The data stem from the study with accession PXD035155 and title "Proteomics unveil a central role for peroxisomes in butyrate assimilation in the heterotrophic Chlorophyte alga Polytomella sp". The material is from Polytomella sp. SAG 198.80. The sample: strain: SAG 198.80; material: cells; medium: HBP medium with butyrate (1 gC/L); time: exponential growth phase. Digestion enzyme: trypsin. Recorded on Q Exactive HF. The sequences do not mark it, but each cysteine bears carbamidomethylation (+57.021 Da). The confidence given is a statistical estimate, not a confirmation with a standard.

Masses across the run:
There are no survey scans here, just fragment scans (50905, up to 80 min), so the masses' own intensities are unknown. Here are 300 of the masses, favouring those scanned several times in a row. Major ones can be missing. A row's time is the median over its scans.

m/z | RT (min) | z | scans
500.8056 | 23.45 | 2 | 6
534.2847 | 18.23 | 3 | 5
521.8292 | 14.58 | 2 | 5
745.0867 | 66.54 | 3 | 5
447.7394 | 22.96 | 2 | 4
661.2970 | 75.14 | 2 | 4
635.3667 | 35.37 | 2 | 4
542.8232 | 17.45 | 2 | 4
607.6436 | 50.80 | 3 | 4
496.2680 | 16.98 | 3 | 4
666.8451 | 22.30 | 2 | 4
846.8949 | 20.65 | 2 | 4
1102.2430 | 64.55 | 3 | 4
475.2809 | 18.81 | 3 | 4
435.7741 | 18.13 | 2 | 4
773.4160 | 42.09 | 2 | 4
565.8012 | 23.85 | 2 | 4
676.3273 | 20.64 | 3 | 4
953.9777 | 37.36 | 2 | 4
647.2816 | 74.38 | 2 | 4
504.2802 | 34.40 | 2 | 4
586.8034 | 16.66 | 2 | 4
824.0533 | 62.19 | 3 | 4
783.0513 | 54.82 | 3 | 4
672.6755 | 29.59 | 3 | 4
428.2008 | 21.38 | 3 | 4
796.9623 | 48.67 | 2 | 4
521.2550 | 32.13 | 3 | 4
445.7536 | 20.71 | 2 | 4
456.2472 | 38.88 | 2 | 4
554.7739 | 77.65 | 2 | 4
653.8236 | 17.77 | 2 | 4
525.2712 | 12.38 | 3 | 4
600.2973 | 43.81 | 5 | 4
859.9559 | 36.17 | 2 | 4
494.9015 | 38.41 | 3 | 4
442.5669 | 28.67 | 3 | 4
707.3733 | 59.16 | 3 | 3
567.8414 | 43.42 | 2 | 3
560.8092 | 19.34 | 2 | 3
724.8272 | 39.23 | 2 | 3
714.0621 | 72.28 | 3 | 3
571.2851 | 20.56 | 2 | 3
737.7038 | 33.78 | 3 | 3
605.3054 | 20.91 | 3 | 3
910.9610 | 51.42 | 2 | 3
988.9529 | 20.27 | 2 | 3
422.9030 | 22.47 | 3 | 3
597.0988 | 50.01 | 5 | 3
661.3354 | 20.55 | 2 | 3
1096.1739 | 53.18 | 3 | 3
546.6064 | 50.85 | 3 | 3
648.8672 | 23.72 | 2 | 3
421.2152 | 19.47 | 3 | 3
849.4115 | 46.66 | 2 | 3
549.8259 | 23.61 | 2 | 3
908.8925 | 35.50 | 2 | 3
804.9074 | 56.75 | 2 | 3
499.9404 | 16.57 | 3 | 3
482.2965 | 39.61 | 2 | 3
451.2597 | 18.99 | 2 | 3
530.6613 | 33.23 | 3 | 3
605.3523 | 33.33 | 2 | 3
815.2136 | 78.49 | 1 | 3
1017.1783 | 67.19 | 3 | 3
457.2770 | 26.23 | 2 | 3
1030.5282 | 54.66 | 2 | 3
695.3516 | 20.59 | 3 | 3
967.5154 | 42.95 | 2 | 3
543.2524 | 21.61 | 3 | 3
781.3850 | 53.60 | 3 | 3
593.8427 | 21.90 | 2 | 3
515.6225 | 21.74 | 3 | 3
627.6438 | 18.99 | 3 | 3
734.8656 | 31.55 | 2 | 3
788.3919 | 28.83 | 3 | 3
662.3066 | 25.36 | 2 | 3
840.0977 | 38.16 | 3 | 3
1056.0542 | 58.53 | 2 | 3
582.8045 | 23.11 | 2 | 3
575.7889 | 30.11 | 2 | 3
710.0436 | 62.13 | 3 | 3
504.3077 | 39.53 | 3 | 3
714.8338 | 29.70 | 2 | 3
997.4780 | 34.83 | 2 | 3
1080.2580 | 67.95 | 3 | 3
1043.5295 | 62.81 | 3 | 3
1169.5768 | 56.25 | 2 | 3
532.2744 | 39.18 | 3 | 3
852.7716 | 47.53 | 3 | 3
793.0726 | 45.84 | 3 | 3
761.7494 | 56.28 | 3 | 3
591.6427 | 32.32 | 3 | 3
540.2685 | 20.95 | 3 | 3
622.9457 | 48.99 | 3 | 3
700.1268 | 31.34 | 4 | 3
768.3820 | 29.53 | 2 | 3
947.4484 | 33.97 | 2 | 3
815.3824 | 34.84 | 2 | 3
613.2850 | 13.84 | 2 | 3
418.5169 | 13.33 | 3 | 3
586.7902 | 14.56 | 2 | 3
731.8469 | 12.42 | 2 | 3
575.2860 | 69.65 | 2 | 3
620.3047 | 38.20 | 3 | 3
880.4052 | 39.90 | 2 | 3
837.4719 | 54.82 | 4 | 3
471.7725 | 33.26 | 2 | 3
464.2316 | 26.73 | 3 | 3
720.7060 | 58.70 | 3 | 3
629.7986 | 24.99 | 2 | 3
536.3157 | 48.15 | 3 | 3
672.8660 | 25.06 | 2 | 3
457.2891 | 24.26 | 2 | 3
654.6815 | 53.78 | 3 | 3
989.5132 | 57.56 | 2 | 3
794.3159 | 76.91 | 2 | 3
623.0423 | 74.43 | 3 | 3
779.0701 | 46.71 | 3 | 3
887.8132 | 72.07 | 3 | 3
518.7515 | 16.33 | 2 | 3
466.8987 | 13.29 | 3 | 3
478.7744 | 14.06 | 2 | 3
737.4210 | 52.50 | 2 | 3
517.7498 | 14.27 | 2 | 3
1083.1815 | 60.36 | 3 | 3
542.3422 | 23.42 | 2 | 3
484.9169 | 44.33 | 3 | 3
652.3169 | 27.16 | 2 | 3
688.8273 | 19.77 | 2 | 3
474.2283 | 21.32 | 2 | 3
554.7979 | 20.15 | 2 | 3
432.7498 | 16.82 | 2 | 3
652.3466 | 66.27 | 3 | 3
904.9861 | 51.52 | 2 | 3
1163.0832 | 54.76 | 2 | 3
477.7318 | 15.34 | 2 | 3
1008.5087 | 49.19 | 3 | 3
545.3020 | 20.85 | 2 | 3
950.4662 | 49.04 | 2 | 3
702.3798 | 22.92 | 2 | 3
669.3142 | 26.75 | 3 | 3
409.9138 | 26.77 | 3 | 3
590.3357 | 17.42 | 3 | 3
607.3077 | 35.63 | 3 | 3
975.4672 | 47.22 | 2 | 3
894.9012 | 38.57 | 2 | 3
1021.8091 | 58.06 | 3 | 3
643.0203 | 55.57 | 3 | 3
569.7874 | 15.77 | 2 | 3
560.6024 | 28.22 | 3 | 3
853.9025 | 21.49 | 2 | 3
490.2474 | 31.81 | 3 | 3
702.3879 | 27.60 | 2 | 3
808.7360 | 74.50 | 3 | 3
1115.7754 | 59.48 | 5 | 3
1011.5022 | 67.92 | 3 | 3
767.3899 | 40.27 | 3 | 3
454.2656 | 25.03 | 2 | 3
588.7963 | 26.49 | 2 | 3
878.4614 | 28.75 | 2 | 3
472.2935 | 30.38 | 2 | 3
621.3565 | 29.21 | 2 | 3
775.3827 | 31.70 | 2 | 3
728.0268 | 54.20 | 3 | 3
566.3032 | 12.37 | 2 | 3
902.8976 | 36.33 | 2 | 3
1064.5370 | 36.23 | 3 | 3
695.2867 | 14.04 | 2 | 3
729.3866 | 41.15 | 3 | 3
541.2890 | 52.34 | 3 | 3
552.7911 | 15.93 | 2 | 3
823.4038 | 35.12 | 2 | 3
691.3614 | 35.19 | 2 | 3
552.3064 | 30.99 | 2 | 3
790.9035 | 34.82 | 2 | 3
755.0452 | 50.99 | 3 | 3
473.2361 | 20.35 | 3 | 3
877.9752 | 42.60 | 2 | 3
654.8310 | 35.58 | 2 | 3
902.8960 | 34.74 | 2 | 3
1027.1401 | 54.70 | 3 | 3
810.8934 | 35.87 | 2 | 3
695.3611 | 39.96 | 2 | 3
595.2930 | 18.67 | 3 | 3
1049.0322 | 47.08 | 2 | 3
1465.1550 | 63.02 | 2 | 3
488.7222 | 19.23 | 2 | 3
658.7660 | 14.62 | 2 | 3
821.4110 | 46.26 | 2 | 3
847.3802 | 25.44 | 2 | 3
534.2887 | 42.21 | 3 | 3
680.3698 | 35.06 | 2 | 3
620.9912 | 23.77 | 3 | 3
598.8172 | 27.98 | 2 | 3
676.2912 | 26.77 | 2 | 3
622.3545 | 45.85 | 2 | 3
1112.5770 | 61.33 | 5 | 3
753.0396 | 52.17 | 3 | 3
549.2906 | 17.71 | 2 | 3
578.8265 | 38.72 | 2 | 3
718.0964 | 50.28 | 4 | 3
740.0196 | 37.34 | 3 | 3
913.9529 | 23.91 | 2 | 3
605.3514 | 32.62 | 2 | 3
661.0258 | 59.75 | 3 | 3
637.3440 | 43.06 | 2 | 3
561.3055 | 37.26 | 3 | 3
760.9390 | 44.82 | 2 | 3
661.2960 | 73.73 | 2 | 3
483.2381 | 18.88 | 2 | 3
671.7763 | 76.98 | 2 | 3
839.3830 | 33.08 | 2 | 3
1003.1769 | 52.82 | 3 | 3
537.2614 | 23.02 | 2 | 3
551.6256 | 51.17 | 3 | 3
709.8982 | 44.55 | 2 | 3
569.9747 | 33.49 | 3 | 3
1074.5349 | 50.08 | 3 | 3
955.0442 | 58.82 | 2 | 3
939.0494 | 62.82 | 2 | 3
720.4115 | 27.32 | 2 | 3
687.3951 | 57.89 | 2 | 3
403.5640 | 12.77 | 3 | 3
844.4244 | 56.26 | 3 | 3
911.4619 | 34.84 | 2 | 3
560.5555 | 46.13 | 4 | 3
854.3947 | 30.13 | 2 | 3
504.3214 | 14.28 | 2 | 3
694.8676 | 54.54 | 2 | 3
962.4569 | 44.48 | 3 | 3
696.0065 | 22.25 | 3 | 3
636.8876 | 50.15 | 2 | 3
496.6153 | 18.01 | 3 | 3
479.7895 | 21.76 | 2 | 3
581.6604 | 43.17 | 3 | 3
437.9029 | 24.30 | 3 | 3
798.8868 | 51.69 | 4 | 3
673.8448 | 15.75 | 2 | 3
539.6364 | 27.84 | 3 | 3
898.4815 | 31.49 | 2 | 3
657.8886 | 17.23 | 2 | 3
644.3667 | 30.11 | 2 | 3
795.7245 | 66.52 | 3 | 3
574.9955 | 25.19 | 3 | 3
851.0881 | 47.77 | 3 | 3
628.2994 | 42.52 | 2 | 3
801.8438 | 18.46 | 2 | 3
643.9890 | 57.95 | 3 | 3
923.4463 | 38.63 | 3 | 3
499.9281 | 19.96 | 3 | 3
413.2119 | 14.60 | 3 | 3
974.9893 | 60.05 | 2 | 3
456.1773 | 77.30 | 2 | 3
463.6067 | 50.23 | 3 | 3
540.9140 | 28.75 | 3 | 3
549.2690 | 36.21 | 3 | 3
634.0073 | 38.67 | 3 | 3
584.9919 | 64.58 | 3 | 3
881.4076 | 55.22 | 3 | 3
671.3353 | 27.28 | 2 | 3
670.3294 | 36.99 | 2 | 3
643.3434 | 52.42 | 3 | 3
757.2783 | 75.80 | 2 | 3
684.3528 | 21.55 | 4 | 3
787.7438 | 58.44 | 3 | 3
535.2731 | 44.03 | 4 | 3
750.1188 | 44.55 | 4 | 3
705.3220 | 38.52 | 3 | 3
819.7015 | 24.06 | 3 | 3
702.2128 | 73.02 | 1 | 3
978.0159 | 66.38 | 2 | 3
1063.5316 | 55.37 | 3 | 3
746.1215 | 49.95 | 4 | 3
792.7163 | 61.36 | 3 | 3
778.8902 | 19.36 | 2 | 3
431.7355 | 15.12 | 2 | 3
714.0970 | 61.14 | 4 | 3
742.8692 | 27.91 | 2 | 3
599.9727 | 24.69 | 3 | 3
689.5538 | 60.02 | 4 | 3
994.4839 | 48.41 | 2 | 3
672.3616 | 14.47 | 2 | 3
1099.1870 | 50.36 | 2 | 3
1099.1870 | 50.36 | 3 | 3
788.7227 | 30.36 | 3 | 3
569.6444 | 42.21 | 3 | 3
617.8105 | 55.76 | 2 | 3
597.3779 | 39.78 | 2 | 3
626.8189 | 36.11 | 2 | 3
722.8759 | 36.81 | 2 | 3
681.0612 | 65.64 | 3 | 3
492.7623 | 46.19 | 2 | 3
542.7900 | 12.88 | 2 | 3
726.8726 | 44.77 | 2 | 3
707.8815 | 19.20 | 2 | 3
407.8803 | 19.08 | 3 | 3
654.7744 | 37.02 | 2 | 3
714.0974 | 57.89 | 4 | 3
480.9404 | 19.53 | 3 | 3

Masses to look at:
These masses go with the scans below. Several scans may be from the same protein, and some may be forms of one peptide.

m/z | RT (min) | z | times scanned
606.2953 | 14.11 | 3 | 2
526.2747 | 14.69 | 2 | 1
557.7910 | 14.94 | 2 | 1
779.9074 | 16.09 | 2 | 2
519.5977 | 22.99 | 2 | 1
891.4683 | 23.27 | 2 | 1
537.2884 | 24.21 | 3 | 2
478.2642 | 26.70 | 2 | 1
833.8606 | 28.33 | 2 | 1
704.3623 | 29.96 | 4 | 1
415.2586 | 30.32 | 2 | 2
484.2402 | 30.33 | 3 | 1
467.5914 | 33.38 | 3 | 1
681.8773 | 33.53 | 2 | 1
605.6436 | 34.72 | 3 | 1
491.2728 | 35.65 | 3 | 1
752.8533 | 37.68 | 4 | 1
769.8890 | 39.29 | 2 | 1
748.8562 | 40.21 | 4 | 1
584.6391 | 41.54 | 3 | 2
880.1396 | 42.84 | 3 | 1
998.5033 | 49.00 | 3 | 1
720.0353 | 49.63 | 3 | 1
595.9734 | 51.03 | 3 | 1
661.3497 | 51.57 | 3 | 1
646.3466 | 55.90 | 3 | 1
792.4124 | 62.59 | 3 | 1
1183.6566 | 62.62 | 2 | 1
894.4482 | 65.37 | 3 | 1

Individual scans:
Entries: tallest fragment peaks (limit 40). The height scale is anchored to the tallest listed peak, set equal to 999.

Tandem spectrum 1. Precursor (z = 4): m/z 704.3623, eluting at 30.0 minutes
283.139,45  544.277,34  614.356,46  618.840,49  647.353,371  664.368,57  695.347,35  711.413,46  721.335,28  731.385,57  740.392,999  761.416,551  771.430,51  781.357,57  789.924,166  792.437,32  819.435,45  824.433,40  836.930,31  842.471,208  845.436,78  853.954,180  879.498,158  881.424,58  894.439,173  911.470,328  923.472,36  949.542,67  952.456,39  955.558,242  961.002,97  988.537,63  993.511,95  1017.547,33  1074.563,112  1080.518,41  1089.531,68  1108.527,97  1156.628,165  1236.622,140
Best match: GVQASSHNLVDQVWGSNRPAPPSAALR (90%)
Annotation: 740.392: y14++, 647.353: y13++, 911.470: y17++, 853.954: y16++, 894.439: b9, 789.924: y15++, 879.498: y9, 1074.563: y20++, 961.002: y18++, 1108.527: b11, 993.511: b10, 845.436: y16-NH3++, 881.424: b17-H2O++, 781.357: b8, 731.385: y14-H2O++, 618.840: y12++, 711.413: y7, 614.356: y6, 1017.547: y19++

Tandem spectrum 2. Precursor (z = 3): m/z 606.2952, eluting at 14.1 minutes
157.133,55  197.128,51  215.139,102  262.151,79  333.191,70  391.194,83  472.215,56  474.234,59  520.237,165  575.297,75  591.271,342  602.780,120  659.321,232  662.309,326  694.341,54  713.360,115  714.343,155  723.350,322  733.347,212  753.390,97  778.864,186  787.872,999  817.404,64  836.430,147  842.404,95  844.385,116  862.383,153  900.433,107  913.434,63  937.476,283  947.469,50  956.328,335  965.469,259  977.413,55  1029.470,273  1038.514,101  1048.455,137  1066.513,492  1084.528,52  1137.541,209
Best match: EIEQIRADEAAAEESR (99%)
Annotation: 787.872: y14++, 1066.513: b9-H2O, 591.271: y5, 662.309: y6, 723.350: y13++, 937.476: b8-H2O, 659.321: y12++, 733.347: y7, 1137.541: b10-H2O, 778.864: y14-H2O++, 520.237: y4, 714.343: y13-H2O++, 862.383: y8, 1048.455: y10, 602.780: y11++, 844.385: y8-H2O, 215.139: a2, 391.194: y3, 262.151: y2, 472.215: internal RADE, 977.413: y9, 1084.528: b9

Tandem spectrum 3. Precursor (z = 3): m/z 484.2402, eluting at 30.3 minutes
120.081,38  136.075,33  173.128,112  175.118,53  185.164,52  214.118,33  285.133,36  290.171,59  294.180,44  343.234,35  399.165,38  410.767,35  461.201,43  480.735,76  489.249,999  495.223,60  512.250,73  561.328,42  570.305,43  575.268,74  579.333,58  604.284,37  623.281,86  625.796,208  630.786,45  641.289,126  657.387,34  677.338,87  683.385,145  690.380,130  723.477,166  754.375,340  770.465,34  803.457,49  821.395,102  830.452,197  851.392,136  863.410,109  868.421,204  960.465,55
Best match: SLTGDPWDTFRR (90%)
Annotation: 489.249: y7++, 625.796: y10++, 173.128: a2, 863.410: y6-NH3, 677.338: y5-NH3, 480.735: y7-NH3++, 575.268: y9++, 290.171: y4++, 579.333: y4, 960.465: y7-NH3, 175.118: y1, 561.328: y4-H2O, 120.081: imm. F, 399.165: internal DPW

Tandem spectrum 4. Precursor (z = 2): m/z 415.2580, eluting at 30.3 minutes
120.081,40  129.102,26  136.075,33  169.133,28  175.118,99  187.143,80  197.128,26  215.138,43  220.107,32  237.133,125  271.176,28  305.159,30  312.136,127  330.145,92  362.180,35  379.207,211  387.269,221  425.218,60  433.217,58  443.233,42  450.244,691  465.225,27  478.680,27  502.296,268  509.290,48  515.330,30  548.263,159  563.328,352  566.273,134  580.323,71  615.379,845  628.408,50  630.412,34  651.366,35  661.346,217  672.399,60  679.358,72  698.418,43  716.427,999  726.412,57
Best match: ITLDVLR (99%)
Annotation: 716.427: y6, 615.379: y5, 502.296: y4, 387.269: y3, 175.118: y1, 187.143: a2, 698.418: y6-H2O, 215.138: b2, 271.176: y2-NH3, 197.128: b2-H2O

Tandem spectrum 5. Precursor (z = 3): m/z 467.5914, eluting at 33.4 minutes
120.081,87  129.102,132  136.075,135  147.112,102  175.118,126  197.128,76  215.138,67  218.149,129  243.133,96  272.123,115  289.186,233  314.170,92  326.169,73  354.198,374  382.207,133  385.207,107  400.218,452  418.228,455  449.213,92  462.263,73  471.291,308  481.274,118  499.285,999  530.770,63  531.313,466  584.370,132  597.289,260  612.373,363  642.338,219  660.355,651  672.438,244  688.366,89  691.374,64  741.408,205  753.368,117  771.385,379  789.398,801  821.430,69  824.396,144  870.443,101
Best match: KVGDVLEEIEAAK (99%)
Annotation: 499.285: b5, 789.398: y7, 660.355: y6, 531.313: y5, 418.228: y4, 400.218: b4, 771.385: y7-H2O, 612.373: b6, 471.291: a5, 289.186: y3, 642.338: y6-H2O, 741.408: b7, 382.207: b4-H2O, 129.102: y1-H2O, 218.149: y2, 481.274: b5-H2O, 272.123: internal VGD, 385.207: internal GDVL, 147.112: y1, 243.133: internal LE, 314.170: internal IEA, 215.138: internal LE-CO

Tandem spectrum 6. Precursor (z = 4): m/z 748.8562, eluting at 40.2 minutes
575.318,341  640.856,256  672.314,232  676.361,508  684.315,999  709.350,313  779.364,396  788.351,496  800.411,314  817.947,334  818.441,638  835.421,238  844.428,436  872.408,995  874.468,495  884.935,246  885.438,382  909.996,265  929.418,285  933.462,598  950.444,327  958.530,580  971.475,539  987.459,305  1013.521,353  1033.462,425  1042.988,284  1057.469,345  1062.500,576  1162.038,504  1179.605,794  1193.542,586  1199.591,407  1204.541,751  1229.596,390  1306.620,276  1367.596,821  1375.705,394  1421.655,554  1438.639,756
Best match: FAASGVHGLSYDVLHAYFQQEHEMQK (90%)
Annotation: 684.315: y10++, 1367.596: y10, 1438.639: y11, 1204.541: y9, 1162.038: y19++, 788.351: y12++, 1033.462: y16++, 779.364: y12-H2O++, 1229.596: b22++, 885.438: y14-H2O++, 1057.469: y8, 709.350: b14++, 929.418: y7, 672.314: y5
Another precursor seems to contribute: GVGCVPIHNLMEDAATAEISR (3+, m/z 747.37): 676.361: y6, 933.462: y9, 1062.500: y10, 1193.542: y11, 1306.620: y12

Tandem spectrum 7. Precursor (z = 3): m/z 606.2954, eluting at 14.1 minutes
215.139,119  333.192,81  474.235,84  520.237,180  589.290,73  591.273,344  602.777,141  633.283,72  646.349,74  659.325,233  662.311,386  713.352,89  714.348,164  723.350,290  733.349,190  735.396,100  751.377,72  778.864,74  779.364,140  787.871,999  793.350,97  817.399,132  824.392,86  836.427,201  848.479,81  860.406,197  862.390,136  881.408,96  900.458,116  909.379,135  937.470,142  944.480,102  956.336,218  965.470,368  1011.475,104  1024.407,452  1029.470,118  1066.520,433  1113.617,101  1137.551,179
Same precursor as scan 2 and at about the same time. The peaks in common include scan 2's y5, y6, y7, y8, y11++, y12++, y13++ and y14++.
Best match: EIEQIRADEAAAEESR (99%)
Annotation: 787.871: y14++, 1066.520: b9-H2O, 662.311: y6, 591.273: y5, 723.350: y13++, 659.325: y12++, 733.349: y7, 520.237: y4, 1137.551: b10-H2O, 714.348: y13-H2O++, 937.470: b8-H2O, 602.777: y11++, 779.364: y14-NH3++, 862.390: y8, 215.139: a2, 778.864: y14-H2O++

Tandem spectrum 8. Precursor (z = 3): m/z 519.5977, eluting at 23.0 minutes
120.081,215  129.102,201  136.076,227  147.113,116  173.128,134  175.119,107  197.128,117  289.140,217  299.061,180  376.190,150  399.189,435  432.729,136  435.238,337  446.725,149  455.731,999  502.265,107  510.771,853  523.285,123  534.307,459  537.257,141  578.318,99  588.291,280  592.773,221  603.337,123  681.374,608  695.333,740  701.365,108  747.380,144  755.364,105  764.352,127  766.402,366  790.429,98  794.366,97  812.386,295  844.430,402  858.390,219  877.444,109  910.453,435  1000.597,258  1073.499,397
Best match: QLIEGGDYFVCKK (99%)
Annotation: 695.333: b7-H2O, 681.374: y5, 534.307: y4, 844.430: y6, 1073.499: y9, 435.238: y3, 136.076: imm. Y, 592.773: y10-H2O++, 120.081: imm. F, 129.102: y1-H2O, 537.257: y9++, 523.285: b5-H2O, 147.113: y1

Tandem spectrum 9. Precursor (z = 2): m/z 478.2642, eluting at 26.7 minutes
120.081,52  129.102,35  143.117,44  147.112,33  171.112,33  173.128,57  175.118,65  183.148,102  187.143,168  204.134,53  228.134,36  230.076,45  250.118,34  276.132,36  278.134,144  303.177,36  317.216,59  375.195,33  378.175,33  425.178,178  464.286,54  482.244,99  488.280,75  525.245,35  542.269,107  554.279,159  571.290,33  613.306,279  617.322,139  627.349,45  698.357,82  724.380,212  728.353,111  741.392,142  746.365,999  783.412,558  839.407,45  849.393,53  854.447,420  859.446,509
Best match: TLNYFIGK (99%)
Annotation: 187.143: a2, 741.392: y6, 317.216: y3, 464.286: y4, 204.134: y2, 120.081: imm. F, 627.349: y5, 129.102: y1-H2O, 147.112: y1

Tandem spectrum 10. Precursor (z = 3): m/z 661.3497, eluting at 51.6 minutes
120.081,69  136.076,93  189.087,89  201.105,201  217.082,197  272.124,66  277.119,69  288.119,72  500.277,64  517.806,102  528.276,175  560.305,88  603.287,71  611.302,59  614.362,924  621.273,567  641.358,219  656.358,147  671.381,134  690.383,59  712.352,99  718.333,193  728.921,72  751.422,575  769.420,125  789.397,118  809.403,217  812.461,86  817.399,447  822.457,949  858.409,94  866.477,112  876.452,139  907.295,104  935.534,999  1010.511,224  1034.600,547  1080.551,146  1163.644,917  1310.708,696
Best match: SEAAEALFEVLAHPQITR (99%)
Annotation: 935.534: y8, 822.457: y7, 614.362: y5, 1163.644: y10, 1310.708: y11, 751.422: y6, 1034.600: y9, 217.082: b2, 517.806: y9++, 189.087: a2, 812.461: y14++, 288.119: b3, 120.081: imm. F, 277.119: internal FE, 272.124: internal EAA, 500.277: y4-NH3

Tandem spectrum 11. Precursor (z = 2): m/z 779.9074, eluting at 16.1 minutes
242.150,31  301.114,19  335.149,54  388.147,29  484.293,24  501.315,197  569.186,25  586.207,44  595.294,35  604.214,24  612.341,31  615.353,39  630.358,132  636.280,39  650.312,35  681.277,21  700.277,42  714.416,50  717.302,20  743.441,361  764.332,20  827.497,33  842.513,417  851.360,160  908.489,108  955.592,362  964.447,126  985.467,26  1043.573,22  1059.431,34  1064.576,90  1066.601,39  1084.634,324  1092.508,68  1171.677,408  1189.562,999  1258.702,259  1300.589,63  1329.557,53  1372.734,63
Best match: DANSSELVLEPTRK (99%)
Annotation: 842.513: y7, 1171.677: y10, 955.592: y8, 743.441: y6, 1084.634: y9, 1258.702: y11, 501.315: y4, 630.358: y5, 1372.734: y12, 586.207: b6-H2O, 700.277: b7-NH3, 612.341: y5-H2O, 388.147: b4, 604.214: b6, 484.293: y4-NH3, 717.302: b7, 301.114: b3

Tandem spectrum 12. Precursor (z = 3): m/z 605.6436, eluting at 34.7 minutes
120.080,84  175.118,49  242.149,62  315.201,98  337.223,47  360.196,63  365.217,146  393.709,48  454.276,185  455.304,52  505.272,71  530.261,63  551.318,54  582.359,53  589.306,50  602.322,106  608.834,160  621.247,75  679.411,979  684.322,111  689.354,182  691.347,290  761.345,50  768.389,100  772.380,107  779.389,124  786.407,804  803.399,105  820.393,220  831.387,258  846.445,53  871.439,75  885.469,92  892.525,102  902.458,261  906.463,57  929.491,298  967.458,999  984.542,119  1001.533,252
Best match: VGTPEDPIVVPSLEGQR plus a sodium ion in place of a proton (+21.982 Da), site not determined (90%)
Annotation: 786.407: y7, 831.387: b8, 689.354: y6, 779.389: y14++, 984.542: y9, 602.322: y5, 768.389: y7-H2O, 885.469: y8, 621.247: b6, 360.196: y3, 175.118: y1, 393.709: y7++

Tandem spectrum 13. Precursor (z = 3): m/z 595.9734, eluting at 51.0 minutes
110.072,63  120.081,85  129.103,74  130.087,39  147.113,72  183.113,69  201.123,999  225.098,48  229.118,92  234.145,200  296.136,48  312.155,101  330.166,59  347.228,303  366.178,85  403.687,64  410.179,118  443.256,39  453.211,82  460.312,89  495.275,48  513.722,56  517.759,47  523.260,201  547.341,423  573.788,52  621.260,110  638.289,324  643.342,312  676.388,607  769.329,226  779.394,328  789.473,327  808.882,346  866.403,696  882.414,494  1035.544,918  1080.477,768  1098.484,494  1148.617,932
Best match: DLNASHLDMLESILSK (99%)
Annotation: 201.123: a2, 1148.617: y10, 1035.544: y9, 866.403: b8, 676.388: y6, 547.341: y5, 779.394: y14++, 789.473: y7, 638.289: b6, 643.342: y11++, 347.228: y3, 234.145: y2, 410.179: internal NASH, 621.260: b6-NH3, 312.155: internal LES-H2O, 229.118: b2, 460.312: y4, 366.178: internal HLD, 453.211: internal SHLD, 129.103: y1-H2O, 147.113: y1, 110.072: imm. H, 330.166: internal LES, 225.098: internal SH, 296.136: internal ASH, 130.087: y1-NH3

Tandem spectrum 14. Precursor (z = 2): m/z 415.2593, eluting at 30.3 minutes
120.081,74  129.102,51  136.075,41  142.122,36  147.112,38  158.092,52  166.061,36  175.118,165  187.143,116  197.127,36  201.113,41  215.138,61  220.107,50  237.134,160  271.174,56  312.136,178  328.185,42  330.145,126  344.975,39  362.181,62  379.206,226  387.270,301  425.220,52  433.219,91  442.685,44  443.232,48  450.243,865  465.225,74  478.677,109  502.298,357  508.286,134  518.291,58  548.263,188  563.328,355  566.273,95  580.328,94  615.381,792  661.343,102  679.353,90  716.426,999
The same precursor as scan 4 and at about the same time. Recurring here: scan 4's b2, y1, y3, y4, y5 and y6.
Best match: ITLDVLR (99%)
Annotation: 716.426: y6, 615.381: y5, 502.298: y4, 387.270: y3, 175.118: y1, 187.143: a2, 215.138: b2, 271.174: y2-NH3, 158.092: y1-NH3, 328.185: internal LDV, 197.127: b2-H2O

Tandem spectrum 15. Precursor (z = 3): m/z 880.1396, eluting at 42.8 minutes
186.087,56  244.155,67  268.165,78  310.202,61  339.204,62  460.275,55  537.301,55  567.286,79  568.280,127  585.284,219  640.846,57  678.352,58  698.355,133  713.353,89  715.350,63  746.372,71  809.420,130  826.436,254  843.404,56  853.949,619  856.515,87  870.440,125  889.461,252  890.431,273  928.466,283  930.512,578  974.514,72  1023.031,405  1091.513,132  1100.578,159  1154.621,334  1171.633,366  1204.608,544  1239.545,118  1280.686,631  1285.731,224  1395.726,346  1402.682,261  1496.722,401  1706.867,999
Best match: GQPLPTPAVAPITDPEHLATEAATIK (90%)
Annotation: 1706.867: y16, 1280.686: y12, 853.949: y16++, 1023.031: y20++, 1395.726: y13, 889.461: y17++, 698.355: y13++, 268.165: internal PAV, 974.514: y19++, 339.204: internal QPL, 640.846: y12++, 186.087: b2, 537.301: internal PTPAVA

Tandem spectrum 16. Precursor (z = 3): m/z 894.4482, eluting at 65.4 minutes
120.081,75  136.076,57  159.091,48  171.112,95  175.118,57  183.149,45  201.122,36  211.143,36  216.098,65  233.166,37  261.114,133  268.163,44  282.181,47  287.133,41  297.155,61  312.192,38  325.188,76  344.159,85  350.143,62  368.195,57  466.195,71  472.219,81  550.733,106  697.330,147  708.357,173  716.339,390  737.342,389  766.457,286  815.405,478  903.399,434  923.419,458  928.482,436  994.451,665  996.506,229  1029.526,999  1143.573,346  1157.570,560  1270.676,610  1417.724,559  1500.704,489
Best match: VAVNTAMTDPYTFLQTIVEATHMK (90%)
Annotation: 1029.526: y9, 1270.676: y11, 1157.570: y10, 1417.724: y12, 815.405: y7, 928.482: y8, 716.339: y6, 171.112: b2, 120.081: imm. F, 216.098: internal NT, 136.076: imm. Y, 287.133: internal NTA

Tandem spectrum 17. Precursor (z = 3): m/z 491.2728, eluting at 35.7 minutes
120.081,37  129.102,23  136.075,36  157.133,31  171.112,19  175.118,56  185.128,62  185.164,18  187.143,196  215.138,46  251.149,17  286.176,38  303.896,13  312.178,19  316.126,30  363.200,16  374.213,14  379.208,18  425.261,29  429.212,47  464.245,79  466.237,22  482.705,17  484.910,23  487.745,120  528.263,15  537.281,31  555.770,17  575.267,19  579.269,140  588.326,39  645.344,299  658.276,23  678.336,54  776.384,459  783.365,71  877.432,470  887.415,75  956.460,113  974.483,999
Best match: no confident match

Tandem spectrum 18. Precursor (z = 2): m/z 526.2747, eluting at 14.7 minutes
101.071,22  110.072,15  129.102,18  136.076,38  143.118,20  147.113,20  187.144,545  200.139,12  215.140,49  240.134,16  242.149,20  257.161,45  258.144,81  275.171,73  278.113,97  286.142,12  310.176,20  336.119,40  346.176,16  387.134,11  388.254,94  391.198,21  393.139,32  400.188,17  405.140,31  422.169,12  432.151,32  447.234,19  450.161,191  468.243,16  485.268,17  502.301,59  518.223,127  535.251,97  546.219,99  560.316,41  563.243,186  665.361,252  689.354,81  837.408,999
Best match: TLGDYNIQK (99%)
Annotation: 837.408: y7, 187.144: a2, 665.361: y5, 450.161: internal GDYN, 278.113: internal YN, 388.254: y3, 258.144: y2-NH3, 275.171: y2, 502.301: y4, 215.140: b2, 257.161: y2-H2O, 336.119: internal GDY, 136.076: imm. Y, 393.139: internal DYN, 101.071: imm. Q, 391.198: internal YNI, 242.149: internal IQ, 147.113: y1, 129.102: y1-H2O, 485.268: y4-NH3, 286.142: internal LGD

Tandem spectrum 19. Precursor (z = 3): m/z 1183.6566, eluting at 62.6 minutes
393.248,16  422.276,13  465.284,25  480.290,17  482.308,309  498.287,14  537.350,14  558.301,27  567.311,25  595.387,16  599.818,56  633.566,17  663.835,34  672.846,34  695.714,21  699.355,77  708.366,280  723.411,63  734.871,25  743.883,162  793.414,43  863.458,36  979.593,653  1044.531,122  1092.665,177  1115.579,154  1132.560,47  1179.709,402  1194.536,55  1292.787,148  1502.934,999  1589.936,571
Best match: RPAVLADGTYATQAAVAETASPLLSLPSSLIPPIR picked at isotope +2 (90%)
Annotation: 1502.934: y14, 979.593: y9, 1589.936: y15, 1179.709: y11, 482.308: y4, 708.366: b14++, 1092.665: y10, 743.883: b15++, 1115.579: b11, 1292.787: y12, 1044.531: b10, 699.355: b14-H2O++, 723.411: b7, 599.818: b12-H2O++, 793.414: b16++, 863.458: b9-H2O, 672.846: b13++, 663.835: b13-H2O++, 558.301: b11++, 567.311: internal PAVLAD, 734.871: b15-H2O++, 465.284: y4-NH3, 595.387: y5, 537.350: b5, 498.287: internal PSSLI

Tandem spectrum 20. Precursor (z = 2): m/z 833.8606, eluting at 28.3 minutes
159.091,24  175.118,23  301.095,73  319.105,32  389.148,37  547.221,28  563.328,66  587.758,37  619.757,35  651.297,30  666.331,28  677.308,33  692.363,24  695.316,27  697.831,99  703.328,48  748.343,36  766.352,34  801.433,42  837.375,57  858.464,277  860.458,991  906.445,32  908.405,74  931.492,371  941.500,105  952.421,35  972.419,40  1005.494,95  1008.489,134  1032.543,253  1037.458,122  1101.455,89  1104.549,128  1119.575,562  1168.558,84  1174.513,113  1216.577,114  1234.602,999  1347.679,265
Best match: ELWHEAWM[Oxidation]YEEK (90%)
Annotation: 1037.458: y8-CH4SO, 1174.513: y9-CH4SO, 1101.455: y8, 837.375: y6-CH4SO, 972.419: y7, 587.758: y9-CH4SO++, 748.343: b6-H2O, 952.421: b7, 619.757: y9++, 766.352: b6, 677.308: b5-H2O, 651.297: y5-CH4SO, 695.316: b5, 159.091: imm. W

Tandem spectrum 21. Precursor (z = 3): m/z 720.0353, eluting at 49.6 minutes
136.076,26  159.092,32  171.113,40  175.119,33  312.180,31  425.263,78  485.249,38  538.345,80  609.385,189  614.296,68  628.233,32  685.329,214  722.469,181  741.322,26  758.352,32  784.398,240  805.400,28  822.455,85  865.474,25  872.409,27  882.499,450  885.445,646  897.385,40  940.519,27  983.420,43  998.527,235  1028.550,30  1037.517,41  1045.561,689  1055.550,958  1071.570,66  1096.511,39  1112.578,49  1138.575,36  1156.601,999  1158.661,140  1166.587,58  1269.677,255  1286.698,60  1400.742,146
Best match: WDQSQLNQLYCLAIIHR (99%)
Annotation: 1045.561: y8, 882.499: y7, 1269.677: y10-NH3, 609.385: y5, 722.469: y6, 1400.742: y11, 1158.661: y9, 538.345: y4, 425.263: y3, 1286.698: y10, 983.420: b8-NH3, 1096.511: b9-NH3, 175.119: y1, 758.352: b6, 159.092: imm. W, 628.233: b5-NH3, 312.180: y2, 1028.550: y8-NH3, 741.322: b6-NH3, 136.076: imm. Y, 865.474: y7-NH3

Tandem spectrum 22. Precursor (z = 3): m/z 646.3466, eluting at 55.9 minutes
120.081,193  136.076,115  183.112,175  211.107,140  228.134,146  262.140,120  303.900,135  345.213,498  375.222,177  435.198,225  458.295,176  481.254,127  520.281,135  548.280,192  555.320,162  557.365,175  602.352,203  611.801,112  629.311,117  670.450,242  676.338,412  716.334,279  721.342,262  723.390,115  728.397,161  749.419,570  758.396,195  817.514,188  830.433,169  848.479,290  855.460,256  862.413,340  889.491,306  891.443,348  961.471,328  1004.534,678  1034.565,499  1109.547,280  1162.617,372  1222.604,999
Best match: LNPEAHIQWVFNILDK (99%)
Annotation: 749.419: y6, 1034.565: y8, 676.338: internal PEAHIQ, 1162.617: y9, 848.479: y7, 855.460: y14++, 435.198: internal PEAH, 602.352: y5, 120.081: imm. F, 548.280: internal PEAHI, 375.222: y3, 228.134: b2, 211.107: b2-NH3, 262.140: y2

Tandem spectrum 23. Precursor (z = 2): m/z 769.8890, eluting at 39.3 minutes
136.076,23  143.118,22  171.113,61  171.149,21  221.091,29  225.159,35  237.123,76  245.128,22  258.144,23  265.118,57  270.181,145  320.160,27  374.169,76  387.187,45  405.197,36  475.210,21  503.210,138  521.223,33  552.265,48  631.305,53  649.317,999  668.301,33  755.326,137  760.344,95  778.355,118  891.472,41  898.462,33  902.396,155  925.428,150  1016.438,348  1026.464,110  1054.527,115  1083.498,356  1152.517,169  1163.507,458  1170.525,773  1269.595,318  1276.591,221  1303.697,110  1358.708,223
Best match: GLVVSGTFEPFEEK (99%)
Annotation: 649.317: y5, 1170.525: y10, 1083.498: y9, 1269.595: y11, 1152.517: y10-H2O, 925.428: y7, 270.181: b3, 503.210: internal EPFE, 778.355: y6, 760.344: y6-H2O, 374.169: internal FEP, 171.113: b2, 631.305: y5-H2O, 552.265: y4, 387.187: y3-H2O, 405.197: y3, 258.144: y2-H2O, 245.128: internal PF, 143.118: a2

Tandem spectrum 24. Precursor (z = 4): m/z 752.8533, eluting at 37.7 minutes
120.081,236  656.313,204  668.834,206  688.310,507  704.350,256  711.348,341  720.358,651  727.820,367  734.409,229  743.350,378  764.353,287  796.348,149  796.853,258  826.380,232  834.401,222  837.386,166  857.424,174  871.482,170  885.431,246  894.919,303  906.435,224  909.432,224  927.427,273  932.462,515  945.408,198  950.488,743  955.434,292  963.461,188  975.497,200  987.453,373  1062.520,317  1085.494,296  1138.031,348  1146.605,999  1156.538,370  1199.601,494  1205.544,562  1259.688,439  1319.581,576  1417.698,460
Relative to scan 6, the neutral mass is about 15.99 Da heavier. Shifted by that mass, divided by the ion's charge: that scan's y5 to 688.310, y7 to 945.408, y12++ to 796.348.
Best match: FAASGVHGLSYDVLHAYFQQEHEM[Oxidation]QK (60%)
Annotation: 1205.544: b12, 688.310: y5, 1417.698: b14, 1156.538: y9-CH4SO, 727.820: y11++, 764.353: y12-CH4SO++, 796.853: y12++ isotope, 120.081: imm. F, 945.408: y7, 796.348: y12++

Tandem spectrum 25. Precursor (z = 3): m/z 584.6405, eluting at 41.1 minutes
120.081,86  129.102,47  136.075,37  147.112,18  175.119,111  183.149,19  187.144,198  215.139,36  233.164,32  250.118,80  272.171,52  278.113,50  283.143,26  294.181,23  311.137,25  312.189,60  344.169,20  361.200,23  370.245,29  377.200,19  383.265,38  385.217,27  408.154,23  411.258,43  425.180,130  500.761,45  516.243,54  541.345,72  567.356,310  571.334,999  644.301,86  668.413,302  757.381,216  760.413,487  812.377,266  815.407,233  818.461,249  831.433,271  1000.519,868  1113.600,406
Best match: TLNYFIGKEDPLWR (99%)
Annotation: 571.334: y4, 1000.519: y8, 1113.600: y9, 815.407: y6, 187.144: a2, 425.180: internal NYF, 175.119: y1, 120.081: imm. F, 250.118: internal NY-CO, 278.113: internal NY, 500.761: y8++, 136.075: imm. Y, 215.139: b2, 283.143: internal YF-CO, 311.137: internal YF, 361.200: y2, 344.169: y2-NH3

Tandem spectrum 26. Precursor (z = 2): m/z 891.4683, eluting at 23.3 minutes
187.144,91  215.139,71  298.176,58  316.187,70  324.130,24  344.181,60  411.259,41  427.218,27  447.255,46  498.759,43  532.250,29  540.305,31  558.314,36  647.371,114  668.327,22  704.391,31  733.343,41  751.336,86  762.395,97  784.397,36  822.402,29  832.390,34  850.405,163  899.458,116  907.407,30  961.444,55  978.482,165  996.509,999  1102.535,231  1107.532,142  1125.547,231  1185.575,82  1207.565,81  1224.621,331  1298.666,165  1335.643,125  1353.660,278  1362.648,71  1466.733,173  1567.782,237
Best match: TITLEVEPHDSISNVK (99%)
Annotation: 996.509: y9, 1224.621: y11, 1353.660: y12, 1567.782: y14, 1125.547: y10, 1466.733: y13, 1107.532: y10-H2O, 1335.643: y12-H2O, 899.458: y8, 647.371: y6, 762.395: y7, 187.144: a2, 215.139: b2, 316.187: b3, 344.181: internal TLE, 298.176: b3-H2O, 447.255: y4, 498.759: y9++, 411.259: b4-H2O, 784.397: y14++, 558.314: b5, 540.305: b5-H2O, 668.327: y12-H2O++

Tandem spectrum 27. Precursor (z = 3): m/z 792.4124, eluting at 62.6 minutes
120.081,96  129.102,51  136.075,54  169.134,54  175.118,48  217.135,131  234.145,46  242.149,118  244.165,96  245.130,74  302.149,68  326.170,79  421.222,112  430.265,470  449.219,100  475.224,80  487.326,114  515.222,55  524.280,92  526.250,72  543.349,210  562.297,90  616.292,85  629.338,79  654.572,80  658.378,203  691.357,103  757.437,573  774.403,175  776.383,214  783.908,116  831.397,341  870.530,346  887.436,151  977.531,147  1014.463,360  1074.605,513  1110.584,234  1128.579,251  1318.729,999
Best match: IMETLENPEPFGFIVDLPVSK (99%)
Annotation: 1318.729: y12, 757.437: y7, 1074.605: y10, 430.265: y4, 870.530: y8, 831.397: b7, 543.349: y5, 658.378: y6, 217.135: a2, 449.219: internal PFGF, 120.081: imm. F, 562.297: internal PFGFI, 475.224: b4, 326.170: internal DLP, 245.130: b2, 302.149: internal PFG, 129.102: y1-H2O, 234.145: y2

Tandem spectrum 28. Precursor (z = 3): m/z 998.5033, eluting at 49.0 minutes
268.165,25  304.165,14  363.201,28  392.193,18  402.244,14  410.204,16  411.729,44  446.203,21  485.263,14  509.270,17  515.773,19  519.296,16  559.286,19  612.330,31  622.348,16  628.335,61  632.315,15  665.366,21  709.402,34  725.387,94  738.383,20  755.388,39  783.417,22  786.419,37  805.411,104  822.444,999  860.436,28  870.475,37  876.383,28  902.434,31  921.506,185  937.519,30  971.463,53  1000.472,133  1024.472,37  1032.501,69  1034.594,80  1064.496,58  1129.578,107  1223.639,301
Best match: no confident match

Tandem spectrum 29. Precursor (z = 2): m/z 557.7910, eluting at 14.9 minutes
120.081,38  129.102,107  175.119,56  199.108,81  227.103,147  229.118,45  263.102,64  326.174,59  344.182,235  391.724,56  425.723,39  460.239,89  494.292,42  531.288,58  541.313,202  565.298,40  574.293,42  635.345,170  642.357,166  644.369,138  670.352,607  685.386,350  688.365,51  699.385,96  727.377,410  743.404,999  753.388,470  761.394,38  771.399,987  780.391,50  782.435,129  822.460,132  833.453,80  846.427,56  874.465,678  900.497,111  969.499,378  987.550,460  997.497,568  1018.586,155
Best match: RVGVEETPEV (90%)
Annotation: 743.404: a7, 771.399: b7, 670.352: b6, 997.497: b9, 753.388: b7-H2O, 969.499: a9, 344.182: y3, 541.313: b5, 642.357: a6, 326.174: y3-H2O, 229.118: y2-H2O, 425.723: b8-H2O++

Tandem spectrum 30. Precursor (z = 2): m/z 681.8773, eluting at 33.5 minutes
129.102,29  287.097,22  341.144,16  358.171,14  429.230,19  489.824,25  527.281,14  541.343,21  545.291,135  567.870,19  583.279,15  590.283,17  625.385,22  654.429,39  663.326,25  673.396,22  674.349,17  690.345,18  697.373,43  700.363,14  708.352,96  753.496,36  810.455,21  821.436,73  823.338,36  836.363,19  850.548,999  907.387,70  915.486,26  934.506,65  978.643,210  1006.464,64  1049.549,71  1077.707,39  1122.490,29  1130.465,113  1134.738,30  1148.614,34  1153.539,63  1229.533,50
Best match: ITVDIIYPATEK (99%)
Annotation: 545.291: y5, 708.352: y6, 821.436: y7, 1049.549: y9, 934.506: y8, 1148.614: y10, 129.102: y1-H2O, 429.230: b4, 690.345: y6-H2O, 527.281: y5-H2O

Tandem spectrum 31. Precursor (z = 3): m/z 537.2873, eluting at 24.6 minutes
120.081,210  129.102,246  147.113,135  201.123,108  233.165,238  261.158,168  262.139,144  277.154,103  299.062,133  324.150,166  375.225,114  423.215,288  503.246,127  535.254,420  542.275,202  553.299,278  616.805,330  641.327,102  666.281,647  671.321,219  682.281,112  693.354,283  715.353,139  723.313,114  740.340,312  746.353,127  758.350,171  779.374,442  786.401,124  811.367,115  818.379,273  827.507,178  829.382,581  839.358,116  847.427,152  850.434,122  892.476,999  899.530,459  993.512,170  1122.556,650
Best match: FLVQETPELYKDK (99%)
Annotation: 892.476: y7, 1122.556: y9, 616.805: y10-H2O++, 553.299: y4, 129.102: y1-H2O, 233.165: a2, 120.081: imm. F, 993.512: y8, 261.158: b2, 262.139: y2, 147.113: y1, 503.246: internal PELY, 277.154: y4++

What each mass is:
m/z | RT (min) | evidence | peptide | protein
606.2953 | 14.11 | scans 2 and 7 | EIEQIRADEAAAEESR | Uncharacterized protein (A0A7S0YEV9)
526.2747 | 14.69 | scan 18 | TLGDYNIQK | Ubiquitin-like domain-containing protein (A0A7S0UQE0)
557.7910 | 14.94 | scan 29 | RVGVEETPEV | m7GpppX diphosphatase (A0A7S0YF63)
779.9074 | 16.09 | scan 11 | DANSSELVLEPTRK | Uncharacterized protein (A0A6U0WT60)
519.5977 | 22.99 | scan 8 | QLIEGGDYFVCKK | Uncharacterized protein (A0A6U0WT60)
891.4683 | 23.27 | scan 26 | TITLEVEPHDSISNVK | Ubiquitin-like domain-containing protein (A0A7S0UQE0)
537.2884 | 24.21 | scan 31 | FLVQETPELYKDK | m7GpppX diphosphatase (A0A7S0YF63)
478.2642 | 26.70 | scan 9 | TLNYFIGK | m7GpppX diphosphatase (A0A7S0YF63)
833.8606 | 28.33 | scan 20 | ELWHEAWM[Oxidation]YEEK | Uncharacterized protein (A0A6U0WT60)
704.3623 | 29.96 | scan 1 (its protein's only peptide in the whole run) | GVQASSHNLVDQVWGSNRPAPPSAALR | Uncharacterized protein (A0A7S0YCZ1) (rests on one peptide)
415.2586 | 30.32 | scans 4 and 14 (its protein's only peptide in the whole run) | ITLDVLR | Glycosyltransferase (A0A7S0VI86) (rests on one peptide)
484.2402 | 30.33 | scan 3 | SLTGDPWDTFRR | Uncharacterized protein (A0A7S0UZ06)
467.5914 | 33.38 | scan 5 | KVGDVLEEIEAAK | Uncharacterized protein (A0A6U0WT60)
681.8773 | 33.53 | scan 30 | ITVDIIYPATEK | m7GpppX diphosphatase (A0A7S0YF63)
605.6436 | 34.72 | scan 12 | VGTPEDPIVVPSLEGQR plus a sodium ion in place of a proton (+21.982 Da), site not determined | Uncharacterized protein (A0A6U0WT60)
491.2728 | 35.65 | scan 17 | unknown | -
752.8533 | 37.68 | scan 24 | FAASGVHGLSYDVLHAYFQQEHEM[Oxidation]QK (uncertain) | Uncharacterized protein (A0A7S0V3W5), if the peptide is right
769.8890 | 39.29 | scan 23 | GLVVSGTFEPFEEK | m7GpppX diphosphatase (A0A7S0YF63)
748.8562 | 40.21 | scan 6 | FAASGVHGLSYDVLHAYFQQEHEMQK | Uncharacterized protein (A0A7S0V3W5)
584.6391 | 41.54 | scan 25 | TLNYFIGKEDPLWR | m7GpppX diphosphatase (A0A7S0YF63)
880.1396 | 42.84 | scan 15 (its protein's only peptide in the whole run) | GQPLPTPAVAPITDPEHLATEAATIK | CAP-Gly domain-containing protein (A0A7S0UTP4) (rests on one peptide)
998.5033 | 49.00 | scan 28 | unknown | -
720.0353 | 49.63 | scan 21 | WDQSQLNQLYCLAIIHR | m7GpppX diphosphatase (A0A7S0YF63)
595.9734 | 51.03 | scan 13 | DLNASHLDMLESILSK | m7GpppX diphosphatase (A0A7S0YF63)
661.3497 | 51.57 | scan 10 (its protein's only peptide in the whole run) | SEAAEALFEVLAHPQITR | Signal recognition particle receptor subunit beta (A0A7S0YQY2) (rests on one peptide)
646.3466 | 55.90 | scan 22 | LNPEAHIQWVFNILDK | m7GpppX diphosphatase (A0A7S0YF63)
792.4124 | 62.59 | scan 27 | IMETLENPEPFGFIVDLPVSK | Uncharacterized protein (A0A7S0YEV9)
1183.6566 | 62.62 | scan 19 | RPAVLADGTYATQAAVAETASPLLSLPSSLIPPIR picked at isotope +2 | Coatomer subunit beta (A0A7S0VMM7)
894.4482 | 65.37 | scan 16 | VAVNTAMTDPYTFLQTIVEATHMK | Coatomer subunit beta (A0A7S0VMM7)

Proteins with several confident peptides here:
- Scans 2, 7 and 27: 2 peptides of Uncharacterized protein (PPAR00522_LOCUS8860, A0A7S0YEV9, Polytomella parva). These scans cover residues 95-110 and 189-209 of its 211 residues.
- Scans 5, 8, 11, 12 and 20: 5 peptides of Uncharacterized protein (PPAR00522_LOCUS13487, A0A6U0WT60, Polytomella parva). These scans cover residues 52-65, 74-102, 128-140 and 146-158 of its 164 residues.
- Scans 9, 13, 21, 22, 23, 25, 29, 30 and 31: 9 peptides of m7GpppX diphosphatase (PPAR00522_LOCUS9338, A0A7S0YF63, Polytomella parva). These scans cover residues 35-48, 96-107, 118-130, 137-152, 178-194, 202-217 and 287-310 of its 310 residues.
- Scans 16 and 19: 2 peptides of Coatomer subunit beta (PPAR00522_LOCUS18182, A0A7S0VMM7, Polytomella parva). These scans cover residues 23-57 and 522-545 of its 634 residues.
- Scans 18 and 26: 2 peptides of Ubiquitin-like domain-containing protein (PPAR00522_LOCUS5464, A0A7S0UQE0, Polytomella parva). These scans cover residues 12-27 and 55-63 of its 128 residues.